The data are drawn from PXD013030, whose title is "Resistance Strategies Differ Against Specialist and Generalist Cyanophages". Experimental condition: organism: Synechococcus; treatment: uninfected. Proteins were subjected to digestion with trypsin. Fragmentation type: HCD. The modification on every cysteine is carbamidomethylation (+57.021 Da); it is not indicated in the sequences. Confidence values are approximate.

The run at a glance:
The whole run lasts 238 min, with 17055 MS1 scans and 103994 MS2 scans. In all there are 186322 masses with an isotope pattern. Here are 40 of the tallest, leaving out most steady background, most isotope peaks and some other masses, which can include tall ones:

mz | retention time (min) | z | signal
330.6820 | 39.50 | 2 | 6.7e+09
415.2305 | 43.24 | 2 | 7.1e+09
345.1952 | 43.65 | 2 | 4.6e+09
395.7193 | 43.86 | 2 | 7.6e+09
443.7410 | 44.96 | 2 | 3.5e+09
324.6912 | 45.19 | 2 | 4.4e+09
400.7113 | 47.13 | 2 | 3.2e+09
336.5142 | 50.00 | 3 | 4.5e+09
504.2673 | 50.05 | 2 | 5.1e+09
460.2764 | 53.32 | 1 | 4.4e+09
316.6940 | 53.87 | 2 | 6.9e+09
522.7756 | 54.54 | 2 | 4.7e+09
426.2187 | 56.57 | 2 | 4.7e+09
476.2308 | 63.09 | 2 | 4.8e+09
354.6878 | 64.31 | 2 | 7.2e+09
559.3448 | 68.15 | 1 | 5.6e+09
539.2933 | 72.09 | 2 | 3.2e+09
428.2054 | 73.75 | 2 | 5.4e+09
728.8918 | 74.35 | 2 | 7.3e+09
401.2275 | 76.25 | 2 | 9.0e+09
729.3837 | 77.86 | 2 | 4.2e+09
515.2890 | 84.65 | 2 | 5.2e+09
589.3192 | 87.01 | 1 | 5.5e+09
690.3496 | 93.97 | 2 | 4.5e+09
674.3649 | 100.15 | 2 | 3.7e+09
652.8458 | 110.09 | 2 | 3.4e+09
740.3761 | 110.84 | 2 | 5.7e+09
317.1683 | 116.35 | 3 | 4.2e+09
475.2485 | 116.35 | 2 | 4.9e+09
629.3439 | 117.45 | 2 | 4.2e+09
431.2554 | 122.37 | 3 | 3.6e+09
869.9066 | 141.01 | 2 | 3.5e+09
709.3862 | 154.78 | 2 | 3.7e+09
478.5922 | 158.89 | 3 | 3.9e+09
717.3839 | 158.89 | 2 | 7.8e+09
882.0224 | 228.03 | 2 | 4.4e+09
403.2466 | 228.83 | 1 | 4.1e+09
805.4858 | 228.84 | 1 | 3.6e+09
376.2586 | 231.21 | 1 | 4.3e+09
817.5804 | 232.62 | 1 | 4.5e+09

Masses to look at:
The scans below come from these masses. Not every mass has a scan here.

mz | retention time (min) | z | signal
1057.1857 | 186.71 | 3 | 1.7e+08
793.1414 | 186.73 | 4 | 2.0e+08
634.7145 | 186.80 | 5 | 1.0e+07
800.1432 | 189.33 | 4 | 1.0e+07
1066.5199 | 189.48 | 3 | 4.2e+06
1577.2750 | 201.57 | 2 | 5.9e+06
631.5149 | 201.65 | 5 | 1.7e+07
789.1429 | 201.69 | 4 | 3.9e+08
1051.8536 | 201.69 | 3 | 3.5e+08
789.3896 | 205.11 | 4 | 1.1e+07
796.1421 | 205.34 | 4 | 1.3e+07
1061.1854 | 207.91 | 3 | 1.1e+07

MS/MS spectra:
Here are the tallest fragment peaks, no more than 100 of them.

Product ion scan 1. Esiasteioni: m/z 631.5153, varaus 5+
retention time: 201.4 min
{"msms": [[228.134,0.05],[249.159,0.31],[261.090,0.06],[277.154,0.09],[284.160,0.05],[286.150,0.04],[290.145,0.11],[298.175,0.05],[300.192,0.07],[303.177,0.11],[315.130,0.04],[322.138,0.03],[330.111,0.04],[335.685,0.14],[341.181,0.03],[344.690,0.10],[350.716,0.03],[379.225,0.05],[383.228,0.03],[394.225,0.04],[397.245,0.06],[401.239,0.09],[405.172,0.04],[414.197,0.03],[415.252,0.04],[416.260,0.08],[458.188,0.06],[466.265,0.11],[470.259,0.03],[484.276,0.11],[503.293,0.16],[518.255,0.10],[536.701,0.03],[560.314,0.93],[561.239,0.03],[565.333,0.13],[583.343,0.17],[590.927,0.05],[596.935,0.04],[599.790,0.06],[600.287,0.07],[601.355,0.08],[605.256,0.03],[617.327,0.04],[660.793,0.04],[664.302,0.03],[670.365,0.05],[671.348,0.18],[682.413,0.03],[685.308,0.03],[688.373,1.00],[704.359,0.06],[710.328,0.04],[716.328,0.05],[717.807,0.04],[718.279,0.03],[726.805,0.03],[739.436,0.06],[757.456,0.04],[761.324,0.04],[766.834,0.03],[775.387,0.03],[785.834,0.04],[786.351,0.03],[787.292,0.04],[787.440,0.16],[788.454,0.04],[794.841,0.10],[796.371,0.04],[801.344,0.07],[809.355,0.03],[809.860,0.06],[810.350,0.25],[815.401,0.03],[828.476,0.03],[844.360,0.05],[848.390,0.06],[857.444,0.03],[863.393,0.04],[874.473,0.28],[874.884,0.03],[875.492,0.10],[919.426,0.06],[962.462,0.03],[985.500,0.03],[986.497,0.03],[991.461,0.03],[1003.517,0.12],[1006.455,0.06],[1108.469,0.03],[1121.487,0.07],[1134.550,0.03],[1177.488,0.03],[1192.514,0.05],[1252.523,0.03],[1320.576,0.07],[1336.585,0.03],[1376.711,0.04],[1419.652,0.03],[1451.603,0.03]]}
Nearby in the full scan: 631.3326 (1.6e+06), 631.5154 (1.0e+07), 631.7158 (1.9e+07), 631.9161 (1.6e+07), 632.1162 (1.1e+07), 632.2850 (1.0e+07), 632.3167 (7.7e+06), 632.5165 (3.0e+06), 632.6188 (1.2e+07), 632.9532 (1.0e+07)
Rank 1: SVITTVVGAADSASRFPSASDMESVQGSIQR
Certainty: 0.99
Marked peaks: 228.134 = int(VQ), 261.090 = int(ME), 286.150 = y2-NH3, 300.192 = b3, 303.177 = y2, 315.130 = int(GAAD), 335.685 = y6-H2O 2+, 344.690 = y6 2+, 383.228 = b4-H2O, 394.225 = y7 2+, 401.239 = b4, 415.252 = int(VITT), 416.260 = y3, 458.188 = int(PSASD), 484.276 = b5-H2O, 503.293 = y4, 560.314 = y5, 583.343 = b6-H2O, 601.355 = b6, 670.365 = y6-H2O, 671.348 = y6-NH3, 682.413 = b7-H2O, 688.373 = y6, 739.436 = b8-H2O, 787.440 = y7, 796.371 = y15 2+, 828.476 = b9, 857.444 = y8-NH3, 874.473 = y8, 985.500 = y9-H2O, 986.497 = y9-NH3, 1003.517 = y9, 1134.550 = y10

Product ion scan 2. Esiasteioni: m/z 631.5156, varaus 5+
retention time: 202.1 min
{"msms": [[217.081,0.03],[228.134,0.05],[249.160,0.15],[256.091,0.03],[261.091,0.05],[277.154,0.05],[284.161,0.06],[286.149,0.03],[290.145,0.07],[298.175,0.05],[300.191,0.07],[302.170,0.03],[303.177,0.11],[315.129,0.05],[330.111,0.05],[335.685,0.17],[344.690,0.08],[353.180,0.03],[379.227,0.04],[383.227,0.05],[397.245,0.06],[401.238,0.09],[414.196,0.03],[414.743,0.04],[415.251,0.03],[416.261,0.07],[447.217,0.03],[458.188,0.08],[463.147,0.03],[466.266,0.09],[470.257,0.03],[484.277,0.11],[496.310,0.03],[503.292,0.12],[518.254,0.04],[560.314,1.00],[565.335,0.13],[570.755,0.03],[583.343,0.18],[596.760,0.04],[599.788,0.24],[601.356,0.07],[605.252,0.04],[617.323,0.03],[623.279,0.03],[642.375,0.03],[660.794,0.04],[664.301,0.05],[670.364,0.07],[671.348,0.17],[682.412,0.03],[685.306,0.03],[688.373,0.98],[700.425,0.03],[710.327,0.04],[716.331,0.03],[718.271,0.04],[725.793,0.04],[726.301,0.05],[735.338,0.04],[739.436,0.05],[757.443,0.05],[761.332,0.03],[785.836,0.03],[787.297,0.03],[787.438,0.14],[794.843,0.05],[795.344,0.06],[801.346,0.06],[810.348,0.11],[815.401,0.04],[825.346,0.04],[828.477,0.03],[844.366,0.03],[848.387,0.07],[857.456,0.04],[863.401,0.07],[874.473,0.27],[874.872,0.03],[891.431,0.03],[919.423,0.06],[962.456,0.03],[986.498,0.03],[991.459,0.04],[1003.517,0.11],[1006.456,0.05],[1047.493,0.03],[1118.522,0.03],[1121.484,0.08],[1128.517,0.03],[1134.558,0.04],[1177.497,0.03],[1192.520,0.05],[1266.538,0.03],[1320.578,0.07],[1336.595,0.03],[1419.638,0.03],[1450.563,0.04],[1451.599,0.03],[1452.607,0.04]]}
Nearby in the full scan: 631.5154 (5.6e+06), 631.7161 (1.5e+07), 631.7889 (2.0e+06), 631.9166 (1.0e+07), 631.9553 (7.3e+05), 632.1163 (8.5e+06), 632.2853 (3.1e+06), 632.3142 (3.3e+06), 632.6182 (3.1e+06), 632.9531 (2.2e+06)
Same precursor as scan 1. Shared peaks include scan 1's y4, y5, y6, y6 2+, y7, y8, y9 and y10.
Rank 1: SVITTVVGAADSASRFPSASDMESVQGSIQR
Certainty: 0.99
Marked peaks: 217.081 = int(ES), 228.134 = int(VQ), 261.091 = int(ME), 284.161 = int(TTV-H2O), 286.149 = y2-NH3, 300.191 = b3, 302.170 = int(TTV), 303.177 = y2, 315.129 = int(GAAD), 335.685 = y6-H2O 2+, 344.690 = y6 2+, 383.227 = b4-H2O, 401.238 = b4, 416.261 = y3, 458.188 = int(PSASD), 463.147 = int(SDME), 484.277 = b5-H2O, 503.292 = y4, 560.314 = y5, 583.343 = b6-H2O, 601.356 = b6, 670.364 = y6-H2O, 671.348 = y6-NH3, 682.412 = b7-H2O, 688.373 = y6, 700.425 = b7, 739.436 = b8-H2O, 757.443 = b8, 787.438 = y7, 828.477 = b9, 874.473 = y8, 986.498 = y9-NH3, 1003.517 = y9, 1134.558 = y10

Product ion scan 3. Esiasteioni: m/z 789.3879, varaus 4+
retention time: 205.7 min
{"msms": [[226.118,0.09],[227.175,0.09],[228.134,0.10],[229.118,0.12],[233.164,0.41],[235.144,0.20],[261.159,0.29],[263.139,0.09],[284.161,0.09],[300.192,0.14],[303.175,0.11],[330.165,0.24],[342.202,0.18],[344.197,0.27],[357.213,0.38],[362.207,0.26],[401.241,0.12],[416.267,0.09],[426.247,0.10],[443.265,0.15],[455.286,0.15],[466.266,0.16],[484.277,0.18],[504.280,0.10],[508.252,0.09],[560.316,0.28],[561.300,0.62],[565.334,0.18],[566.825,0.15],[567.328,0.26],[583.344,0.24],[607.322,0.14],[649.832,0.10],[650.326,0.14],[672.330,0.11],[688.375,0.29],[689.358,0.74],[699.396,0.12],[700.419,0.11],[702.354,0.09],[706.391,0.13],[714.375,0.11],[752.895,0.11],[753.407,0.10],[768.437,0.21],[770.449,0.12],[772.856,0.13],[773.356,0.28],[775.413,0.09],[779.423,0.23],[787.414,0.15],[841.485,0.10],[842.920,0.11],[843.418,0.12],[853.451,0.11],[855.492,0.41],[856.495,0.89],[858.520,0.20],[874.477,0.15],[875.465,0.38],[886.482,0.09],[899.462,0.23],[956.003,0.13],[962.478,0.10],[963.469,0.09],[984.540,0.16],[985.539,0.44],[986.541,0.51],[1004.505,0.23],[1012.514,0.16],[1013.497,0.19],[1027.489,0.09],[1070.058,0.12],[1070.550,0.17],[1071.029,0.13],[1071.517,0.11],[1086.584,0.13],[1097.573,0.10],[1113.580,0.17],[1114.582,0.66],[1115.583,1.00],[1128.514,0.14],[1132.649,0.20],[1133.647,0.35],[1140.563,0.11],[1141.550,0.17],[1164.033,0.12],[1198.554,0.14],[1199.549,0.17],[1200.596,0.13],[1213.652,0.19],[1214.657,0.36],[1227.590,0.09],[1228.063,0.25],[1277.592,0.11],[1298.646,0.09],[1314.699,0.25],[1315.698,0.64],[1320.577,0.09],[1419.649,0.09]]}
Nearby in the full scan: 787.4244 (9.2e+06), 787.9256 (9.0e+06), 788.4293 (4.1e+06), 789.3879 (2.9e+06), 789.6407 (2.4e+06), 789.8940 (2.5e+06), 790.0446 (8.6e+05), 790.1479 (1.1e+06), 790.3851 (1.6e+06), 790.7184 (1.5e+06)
Compared with scan 2, this peptide measures about 0.98 Da heavier. Recurring here: that scan's b3, b4 and b7. Shifted by that mass: scan 2's y4 to 504.280, y5 to 561.300, y6 to 689.358, y8 to 875.465, y9 to 1004.505.
Rank 1: SVITTVVGAADSASRFPSASDMESVQGSIQ[Deamidated]R
Certainty: 0.60
Alternatives: SVITTVVGAADSASRFPSASDMESVQ[Deamidated]GSIQR - 0.10; other - 0.30
Localization is not certain.
Marked peaks (first sequence): 228.134 = int(VGA), 300.192 = b3, 330.165 = int(SIQ[Deamidated]), 357.213 = int(TVVG), 401.241 = b4, 484.277 = b5-H2O, 504.280 = y4, 561.300 = y5, 583.344 = b6-H2O, 672.330 = y6-NH3, 689.358 = y6, 700.419 = b7, 875.465 = y8, 1004.505 = y9, 1027.489 = y19 2+, 1128.514 = y21 2+, 1140.563 = b23 2+, 1164.033 = y22 2+, 1199.549 = y23 2+, 1228.063 = y24 2+, 1277.592 = y25 2+, 1320.577 = y12-NH3, 1419.649 = y28-NH3 2+

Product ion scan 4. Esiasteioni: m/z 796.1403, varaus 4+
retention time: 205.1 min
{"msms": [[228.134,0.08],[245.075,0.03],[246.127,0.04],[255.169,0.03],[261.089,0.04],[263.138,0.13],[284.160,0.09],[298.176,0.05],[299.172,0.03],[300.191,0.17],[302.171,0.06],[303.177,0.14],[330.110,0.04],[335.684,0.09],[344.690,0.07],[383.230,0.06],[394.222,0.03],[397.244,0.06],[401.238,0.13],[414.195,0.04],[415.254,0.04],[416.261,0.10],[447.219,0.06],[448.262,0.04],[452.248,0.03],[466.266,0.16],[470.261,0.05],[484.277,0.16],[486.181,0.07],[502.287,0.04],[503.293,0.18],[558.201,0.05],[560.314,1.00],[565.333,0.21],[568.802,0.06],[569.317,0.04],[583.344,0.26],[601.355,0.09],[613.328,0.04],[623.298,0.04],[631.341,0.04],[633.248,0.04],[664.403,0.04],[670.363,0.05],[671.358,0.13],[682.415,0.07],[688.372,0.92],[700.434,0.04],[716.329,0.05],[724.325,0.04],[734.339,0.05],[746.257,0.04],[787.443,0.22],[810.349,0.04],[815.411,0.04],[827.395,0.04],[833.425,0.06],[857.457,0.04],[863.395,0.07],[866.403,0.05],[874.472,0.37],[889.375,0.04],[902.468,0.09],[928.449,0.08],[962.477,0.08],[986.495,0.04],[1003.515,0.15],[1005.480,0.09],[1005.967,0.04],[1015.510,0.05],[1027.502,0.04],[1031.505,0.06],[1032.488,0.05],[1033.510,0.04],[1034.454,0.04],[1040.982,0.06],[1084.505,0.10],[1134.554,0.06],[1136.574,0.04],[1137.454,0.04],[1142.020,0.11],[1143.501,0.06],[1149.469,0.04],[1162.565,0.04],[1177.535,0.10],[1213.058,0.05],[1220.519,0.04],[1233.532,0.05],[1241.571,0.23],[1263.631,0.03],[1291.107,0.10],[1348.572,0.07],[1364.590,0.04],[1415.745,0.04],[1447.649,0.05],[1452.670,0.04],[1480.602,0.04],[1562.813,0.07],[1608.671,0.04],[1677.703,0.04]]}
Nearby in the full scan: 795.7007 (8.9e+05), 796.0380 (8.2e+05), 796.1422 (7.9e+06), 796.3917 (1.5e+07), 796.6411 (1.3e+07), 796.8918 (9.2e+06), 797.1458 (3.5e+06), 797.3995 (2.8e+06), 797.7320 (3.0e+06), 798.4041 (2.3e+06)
Relative to scan 2, the neutral mass is about 27.99 Da heavier. Shared peaks include scan 2's y4, y5, y6, y6 2+, y7, y8, y9 and y10.
Rank 1: SVITTVVGAADSASRFPSAS[Formyl]DMESVQGSIQR
Certainty: 0.55
Alternatives: SVITTVVGAADSASRFPS[Formyl]ASDMESVQGSIQR - 0.30; other - 0.15
Localization is not certain.
Marked peaks (first sequence): 228.134 = int(VQ), 261.089 = int(ME), 284.160 = int(TTV-H2O), 299.172 = int(VGAA), 300.191 = b3, 302.171 = int(TTV), 303.177 = y2, 335.684 = y6-H2O 2+, 344.690 = y6 2+, 383.230 = b4-H2O, 394.222 = y7 2+, 401.238 = b4, 415.254 = int(VITT), 416.261 = y3, 484.277 = b5-H2O, 486.181 = int(PSAS[Formyl]D), 502.287 = b5, 503.293 = y4, 560.314 = y5, 583.344 = b6-H2O, 601.355 = b6, 670.363 = y6-H2O, 682.415 = b7-H2O, 688.372 = y6, 787.443 = y7, 874.472 = y8, 986.495 = y9-NH3, 1003.515 = y9, 1040.982 = y19 2+, 1084.505 = y20 2+, 1134.554 = y10, 1142.020 = y21 2+, 1177.535 = y22 2+, 1213.058 = y23 2+, 1241.571 = y24 2+, 1291.107 = y25 2+, 1415.745 = b15, 1562.813 = b16

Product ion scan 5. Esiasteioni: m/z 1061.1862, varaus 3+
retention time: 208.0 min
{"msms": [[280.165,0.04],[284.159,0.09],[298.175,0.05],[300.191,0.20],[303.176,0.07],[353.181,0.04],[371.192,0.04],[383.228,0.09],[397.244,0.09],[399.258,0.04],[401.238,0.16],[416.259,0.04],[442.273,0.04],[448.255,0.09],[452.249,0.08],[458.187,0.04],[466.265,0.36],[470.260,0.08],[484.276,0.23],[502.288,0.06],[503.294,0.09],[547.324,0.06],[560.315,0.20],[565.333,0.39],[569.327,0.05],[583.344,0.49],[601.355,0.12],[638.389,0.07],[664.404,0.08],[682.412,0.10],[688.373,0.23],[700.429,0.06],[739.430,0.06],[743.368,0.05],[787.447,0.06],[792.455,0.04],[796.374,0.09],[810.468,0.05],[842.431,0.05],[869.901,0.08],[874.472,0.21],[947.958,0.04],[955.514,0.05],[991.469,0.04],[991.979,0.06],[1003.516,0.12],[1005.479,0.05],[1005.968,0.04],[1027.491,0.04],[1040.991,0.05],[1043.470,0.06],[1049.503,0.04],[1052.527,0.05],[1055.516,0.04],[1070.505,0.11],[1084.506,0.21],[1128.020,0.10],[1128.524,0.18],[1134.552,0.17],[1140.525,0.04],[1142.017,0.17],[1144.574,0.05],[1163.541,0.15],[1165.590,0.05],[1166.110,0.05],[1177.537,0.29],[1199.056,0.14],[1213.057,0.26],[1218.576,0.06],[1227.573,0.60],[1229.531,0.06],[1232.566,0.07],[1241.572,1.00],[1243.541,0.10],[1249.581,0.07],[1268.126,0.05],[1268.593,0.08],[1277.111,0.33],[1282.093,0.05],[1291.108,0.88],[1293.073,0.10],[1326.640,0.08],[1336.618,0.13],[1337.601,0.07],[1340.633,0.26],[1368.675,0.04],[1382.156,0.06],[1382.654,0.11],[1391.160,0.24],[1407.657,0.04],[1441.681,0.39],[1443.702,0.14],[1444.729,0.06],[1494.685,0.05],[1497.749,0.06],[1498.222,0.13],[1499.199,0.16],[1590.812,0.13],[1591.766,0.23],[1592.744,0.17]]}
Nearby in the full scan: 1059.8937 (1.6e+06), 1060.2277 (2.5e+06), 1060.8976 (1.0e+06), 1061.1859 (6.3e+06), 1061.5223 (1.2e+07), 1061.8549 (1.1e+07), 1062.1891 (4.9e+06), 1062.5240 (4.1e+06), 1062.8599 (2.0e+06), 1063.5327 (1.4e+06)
Relative to scan 2, the neutral mass is about 28.00 Da heavier. The peaks in common include that scan's y3, y4, y5, y6, y7, y8, y9 and y10.
Rank 1: SVITTVVGAADSAS[Formyl]RFPSASDMESVQGSIQR
Certainty: 0.75
Alternatives: SVITTVVGAADS[Formyl]ASRFPSASDMESVQGSIQR - 0.10; other - 0.15
Localization is not certain.
Marked peaks (first sequence): 300.191 = b3, 303.176 = y2, 383.228 = b4-H2O, 401.238 = b4, 416.259 = y3, 458.187 = int(PSASD), 484.276 = b5-H2O, 502.288 = b5, 503.294 = y4, 560.315 = y5, 583.344 = b6-H2O, 601.355 = b6, 682.412 = b7-H2O, 688.373 = y6, 700.429 = b7, 739.430 = b8-H2O, 787.447 = y7, 796.374 = y15 2+, 810.468 = b9-H2O, 869.901 = y16 2+, 874.472 = y8, 947.958 = y17 2+, 1003.516 = y9, 1005.479 = y18 2+, 1040.991 = y19 2+, 1055.516 = prec-NH3 3+, 1084.506 = y20 2+, 1134.552 = y10, 1142.017 = y21 2+, 1177.537 = y22 2+, 1213.057 = y23 2+, 1232.566 = y11-NH3, 1241.572 = y24 2+, 1249.581 = y11, 1282.093 = y25-H2O 2+, 1291.108 = y25 2+, 1336.618 = y12, 1340.633 = y26 2+, 1382.156 = y27-H2O 2+, 1382.654 = y27-NH3 2+, 1391.160 = y27 2+, 1407.657 = y13, 1441.681 = y28 2+, 1494.685 = y14, 1498.222 = y29 2+, 1590.812 = b16

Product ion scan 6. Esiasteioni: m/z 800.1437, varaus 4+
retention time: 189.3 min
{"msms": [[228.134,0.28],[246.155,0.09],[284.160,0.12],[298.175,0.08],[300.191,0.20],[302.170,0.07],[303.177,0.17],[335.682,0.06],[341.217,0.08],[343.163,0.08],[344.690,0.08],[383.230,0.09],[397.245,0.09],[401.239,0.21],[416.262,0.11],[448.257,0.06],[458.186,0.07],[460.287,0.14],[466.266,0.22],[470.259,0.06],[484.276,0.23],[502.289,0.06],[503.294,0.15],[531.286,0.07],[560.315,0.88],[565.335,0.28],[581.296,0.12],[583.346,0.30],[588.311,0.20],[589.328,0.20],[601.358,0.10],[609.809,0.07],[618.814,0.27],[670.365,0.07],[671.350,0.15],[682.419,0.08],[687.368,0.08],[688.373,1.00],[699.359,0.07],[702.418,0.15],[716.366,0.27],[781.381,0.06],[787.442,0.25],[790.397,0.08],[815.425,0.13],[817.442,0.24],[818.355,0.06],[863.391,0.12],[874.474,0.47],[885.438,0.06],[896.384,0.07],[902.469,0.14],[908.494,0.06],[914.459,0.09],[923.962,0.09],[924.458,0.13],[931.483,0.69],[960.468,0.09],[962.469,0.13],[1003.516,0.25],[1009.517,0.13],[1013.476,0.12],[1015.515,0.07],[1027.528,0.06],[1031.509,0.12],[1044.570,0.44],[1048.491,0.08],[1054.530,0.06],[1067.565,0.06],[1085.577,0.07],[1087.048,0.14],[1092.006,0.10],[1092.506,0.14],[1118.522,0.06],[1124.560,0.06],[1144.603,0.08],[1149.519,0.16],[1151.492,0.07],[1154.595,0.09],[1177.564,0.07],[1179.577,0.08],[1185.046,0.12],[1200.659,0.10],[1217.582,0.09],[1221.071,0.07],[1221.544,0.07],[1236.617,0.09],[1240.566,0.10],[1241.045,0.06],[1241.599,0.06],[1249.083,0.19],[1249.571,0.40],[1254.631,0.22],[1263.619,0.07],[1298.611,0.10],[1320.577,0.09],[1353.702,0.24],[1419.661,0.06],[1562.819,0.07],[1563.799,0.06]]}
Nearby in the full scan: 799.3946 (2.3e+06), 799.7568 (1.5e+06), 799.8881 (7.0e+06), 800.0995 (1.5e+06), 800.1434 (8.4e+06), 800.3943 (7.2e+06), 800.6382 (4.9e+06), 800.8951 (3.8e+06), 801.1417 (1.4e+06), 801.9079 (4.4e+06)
Rank 1: SVITTVVGAADSASRFPSASDM[Oxidation]ES[Formyl]VQGSIQR
Certainty: 0.30
Alternatives: SVITTVVGAADSASRFPSAS[Formyl]DM[Oxidation]ESVQGSIQR - 0.25; SVITTVVGAADSASRFPS[Formyl]ASDM[Oxidation]ESVQGSIQR - 0.25; SVITTVVGAADSAS[Formyl]RFPSASDM[Oxidation]ESVQGSIQR - 0.05; other - 0.15
Localization is not certain.
Marked peaks (first sequence): 228.134 = int(VGA), 284.160 = int(TTV-H2O), 300.191 = b3, 302.170 = int(TTV), 303.177 = y2, 335.682 = y6-H2O 2+, 343.163 = int(S[Formyl]VQ), 344.690 = y6 2+, 383.230 = b4-H2O, 401.239 = b4, 416.262 = y3, 458.186 = int(PSASD), 484.276 = b5-H2O, 502.289 = b5, 503.294 = y4, 560.315 = y5, 583.346 = b6-H2O, 601.358 = b6, 670.365 = y6-H2O, 671.350 = y6-NH3, 682.419 = b7-H2O, 688.373 = y6, 787.442 = y7, 818.355 = y15 2+, 885.438 = y8-NH3, 902.469 = y8, 1013.476 = y18 2+, 1031.509 = y9, 1092.506 = y20 2+, 1154.595 = b13-H2O, 1221.071 = y23 2+, 1240.566 = y24-H2O 2+, 1241.045 = y24-NH3 2+, 1249.571 = y24 2+, 1562.819 = b16

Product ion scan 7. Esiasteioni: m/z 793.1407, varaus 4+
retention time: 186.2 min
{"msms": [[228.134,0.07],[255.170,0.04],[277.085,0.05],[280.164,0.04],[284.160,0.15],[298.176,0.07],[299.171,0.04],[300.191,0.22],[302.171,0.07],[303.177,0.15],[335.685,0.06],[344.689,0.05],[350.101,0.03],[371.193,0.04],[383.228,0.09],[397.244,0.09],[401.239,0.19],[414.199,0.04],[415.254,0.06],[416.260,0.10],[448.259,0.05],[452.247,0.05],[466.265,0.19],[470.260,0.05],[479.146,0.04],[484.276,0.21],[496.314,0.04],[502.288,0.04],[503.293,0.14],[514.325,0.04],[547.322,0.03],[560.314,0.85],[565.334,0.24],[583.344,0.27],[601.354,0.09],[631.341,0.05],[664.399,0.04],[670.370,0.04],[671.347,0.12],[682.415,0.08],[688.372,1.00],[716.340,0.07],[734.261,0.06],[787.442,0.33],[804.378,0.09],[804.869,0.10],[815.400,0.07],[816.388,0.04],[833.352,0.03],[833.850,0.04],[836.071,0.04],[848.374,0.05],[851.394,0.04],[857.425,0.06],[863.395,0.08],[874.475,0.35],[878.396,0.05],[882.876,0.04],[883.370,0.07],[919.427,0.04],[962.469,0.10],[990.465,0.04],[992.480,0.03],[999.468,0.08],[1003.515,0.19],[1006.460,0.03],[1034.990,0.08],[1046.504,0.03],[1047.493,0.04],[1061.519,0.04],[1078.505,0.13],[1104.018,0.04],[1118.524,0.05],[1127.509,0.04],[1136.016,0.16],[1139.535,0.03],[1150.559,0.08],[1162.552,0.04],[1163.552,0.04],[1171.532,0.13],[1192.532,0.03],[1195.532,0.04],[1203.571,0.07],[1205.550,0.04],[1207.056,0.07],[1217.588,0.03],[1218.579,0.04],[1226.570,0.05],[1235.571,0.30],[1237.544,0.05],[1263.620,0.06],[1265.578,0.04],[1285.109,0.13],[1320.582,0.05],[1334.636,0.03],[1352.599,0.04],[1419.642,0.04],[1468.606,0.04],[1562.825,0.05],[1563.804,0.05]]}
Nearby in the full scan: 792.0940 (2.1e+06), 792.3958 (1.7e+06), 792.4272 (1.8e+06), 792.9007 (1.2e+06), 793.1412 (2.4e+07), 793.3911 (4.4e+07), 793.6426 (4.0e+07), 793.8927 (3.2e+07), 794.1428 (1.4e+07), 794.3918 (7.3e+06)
Compared with scan 2, the neutral mass is about 15.99 Da heavier. Shared peaks include scan 2's y3, y4, y5, y6, y6 2+, y7, y8 and y9. Shifted by that mass: that scan's y10 to 1150.559.
Rank 1: SVITTVVGAADSASRFPSASDM[Oxidation]ESVQGSIQR
Certainty: 0.99
Marked peaks: 228.134 = int(VQ), 277.085 = int(M[Oxidation]E), 284.160 = int(TTV-H2O), 299.171 = int(VGAA), 300.191 = b3, 302.171 = int(TTV), 303.177 = y2, 335.685 = y6-H2O 2+, 344.689 = y6 2+, 350.101 = int(SDM[Oxidation]), 383.228 = b4-H2O, 401.239 = b4, 415.254 = int(VITT), 416.260 = y3, 479.146 = int(SDM[Oxidation]E), 484.276 = b5-H2O, 502.288 = b5, 503.293 = y4, 560.314 = y5, 583.344 = b6-H2O, 601.354 = b6, 670.370 = y6-H2O, 671.347 = y6-NH3, 682.415 = b7-H2O, 688.372 = y6, 787.442 = y7, 804.378 = y15 2+, 874.475 = y8, 990.465 = y18-H2O 2+, 999.468 = y18 2+, 1003.515 = y9, 1034.990 = y19 2+, 1046.504 = y20-CH4SO 2+, 1078.505 = y20 2+, 1104.018 = y21-CH4SO 2+, 1127.509 = y21-NH3 2+, 1136.016 = y21 2+, 1139.535 = b23-H2O 2+, 1150.559 = y10, 1171.532 = y22 2+, 1203.571 = y24-CH4SO 2+, 1207.056 = y23 2+, 1226.570 = y24-H2O 2+, 1235.571 = y24 2+, 1265.578 = y11, 1285.109 = y25 2+, 1334.636 = y26 2+, 1352.599 = y12, 1562.825 = b16

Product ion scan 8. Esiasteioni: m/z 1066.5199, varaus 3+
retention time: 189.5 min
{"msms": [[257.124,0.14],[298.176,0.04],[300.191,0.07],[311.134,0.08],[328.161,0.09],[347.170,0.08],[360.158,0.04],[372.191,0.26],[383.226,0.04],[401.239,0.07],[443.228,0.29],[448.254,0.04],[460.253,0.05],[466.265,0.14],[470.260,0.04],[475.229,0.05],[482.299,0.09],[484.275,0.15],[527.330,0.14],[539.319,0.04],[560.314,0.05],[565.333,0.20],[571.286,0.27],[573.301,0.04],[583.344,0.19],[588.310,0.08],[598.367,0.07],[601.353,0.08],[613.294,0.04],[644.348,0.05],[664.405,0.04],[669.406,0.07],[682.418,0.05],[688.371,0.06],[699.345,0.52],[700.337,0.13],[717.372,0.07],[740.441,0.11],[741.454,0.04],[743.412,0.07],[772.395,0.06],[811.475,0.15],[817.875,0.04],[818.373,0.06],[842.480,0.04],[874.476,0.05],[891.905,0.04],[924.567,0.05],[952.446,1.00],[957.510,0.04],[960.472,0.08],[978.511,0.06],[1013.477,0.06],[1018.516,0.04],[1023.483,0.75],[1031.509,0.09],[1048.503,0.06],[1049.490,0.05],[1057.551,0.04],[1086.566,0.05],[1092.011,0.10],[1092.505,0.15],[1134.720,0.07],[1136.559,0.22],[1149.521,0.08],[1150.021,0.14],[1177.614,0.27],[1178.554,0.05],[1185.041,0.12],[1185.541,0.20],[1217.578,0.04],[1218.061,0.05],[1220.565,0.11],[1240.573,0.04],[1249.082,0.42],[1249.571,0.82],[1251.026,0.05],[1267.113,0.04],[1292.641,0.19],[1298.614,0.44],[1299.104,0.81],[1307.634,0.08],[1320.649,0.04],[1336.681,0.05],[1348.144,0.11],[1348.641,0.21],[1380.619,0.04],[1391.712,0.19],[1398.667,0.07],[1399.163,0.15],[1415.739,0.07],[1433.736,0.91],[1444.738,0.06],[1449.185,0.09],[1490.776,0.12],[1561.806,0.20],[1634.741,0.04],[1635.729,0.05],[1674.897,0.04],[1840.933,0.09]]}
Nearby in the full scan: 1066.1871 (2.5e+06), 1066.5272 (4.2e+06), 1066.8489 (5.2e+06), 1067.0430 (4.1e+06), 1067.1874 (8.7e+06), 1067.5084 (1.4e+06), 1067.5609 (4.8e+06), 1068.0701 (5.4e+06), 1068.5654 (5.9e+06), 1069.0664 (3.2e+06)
Relative to scan 7, the neutral mass is about 28.00 Da heavier. The peaks in common include that scan's b3, b4 and b6. Moved by the same mass, divided by the ion's charge: that scan's y5 to 588.310, y9 to 1031.509, y10 to 1178.554, y12 to 1380.619, y15 2+ to 818.373.
Rank 1: SVITTVVGAADSASRFPSASDM[Oxidation]ESVQGS[Formyl]IQR
Certainty: 0.60
Alternatives: SVITTVVGAADSASRFPSASDM[Oxidation]ES[Formyl]VQGSIQR - 0.10; other - 0.30
Localization is not certain.
Marked peaks (first sequence): 300.191 = b3, 372.191 = int(SVQG), 383.226 = b4-H2O, 401.239 = b4, 443.228 = y8-NH3 2+, 484.275 = b5-H2O, 571.286 = y5-NH3, 583.344 = b6-H2O, 588.310 = y5, 601.353 = b6, 682.418 = b7-H2O, 699.345 = y6-NH3, 818.373 = y15 2+, 891.905 = y16 2+, 1013.477 = y18 2+, 1031.509 = y9, 1092.505 = y20 2+, 1150.021 = y21 2+, 1178.554 = y10, 1185.541 = y22 2+, 1217.578 = y24-CH4SO 2+, 1240.573 = y24-H2O 2+, 1249.571 = y24 2+, 1299.104 = y25 2+, 1348.641 = y26 2+, 1380.619 = y12, 1399.163 = y27 2+, 1415.739 = b15, 1635.729 = y15

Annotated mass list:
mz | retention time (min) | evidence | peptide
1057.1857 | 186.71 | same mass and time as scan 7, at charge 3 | SVITTVVGAADSASRFPSASDM[Oxidation]ESVQGSIQR
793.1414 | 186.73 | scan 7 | SVITTVVGAADSASRFPSASDM[Oxidation]ESVQGSIQR
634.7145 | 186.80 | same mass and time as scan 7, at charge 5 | SVITTVVGAADSASRFPSASDM[Oxidation]ESVQGSIQR
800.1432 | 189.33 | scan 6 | SVITTVVGAADSASRFPSASDM[Oxidation]ES[Formyl]VQGSIQR (site uncertain)
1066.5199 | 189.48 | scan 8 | SVITTVVGAADSASRFPSASDM[Oxidation]ESVQGS[Formyl]IQR (uncertain)
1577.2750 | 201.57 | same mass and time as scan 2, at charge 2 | SVITTVVGAADSASRFPSASDMESVQGSIQR
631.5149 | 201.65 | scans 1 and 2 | SVITTVVGAADSASRFPSASDMESVQGSIQR
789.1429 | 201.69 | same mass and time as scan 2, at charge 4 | SVITTVVGAADSASRFPSASDMESVQGSIQR
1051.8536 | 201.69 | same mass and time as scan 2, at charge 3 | SVITTVVGAADSASRFPSASDMESVQGSIQR
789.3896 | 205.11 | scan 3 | SVITTVVGAADSASRFPSASDMESVQGSIQ[Deamidated]R (uncertain)
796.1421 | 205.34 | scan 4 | SVITTVVGAADSASRFPSAS[Formyl]DMESVQGSIQR (site uncertain)
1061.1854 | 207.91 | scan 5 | SVITTVVGAADSAS[Formyl]RFPSASDMESVQGSIQR (site uncertain)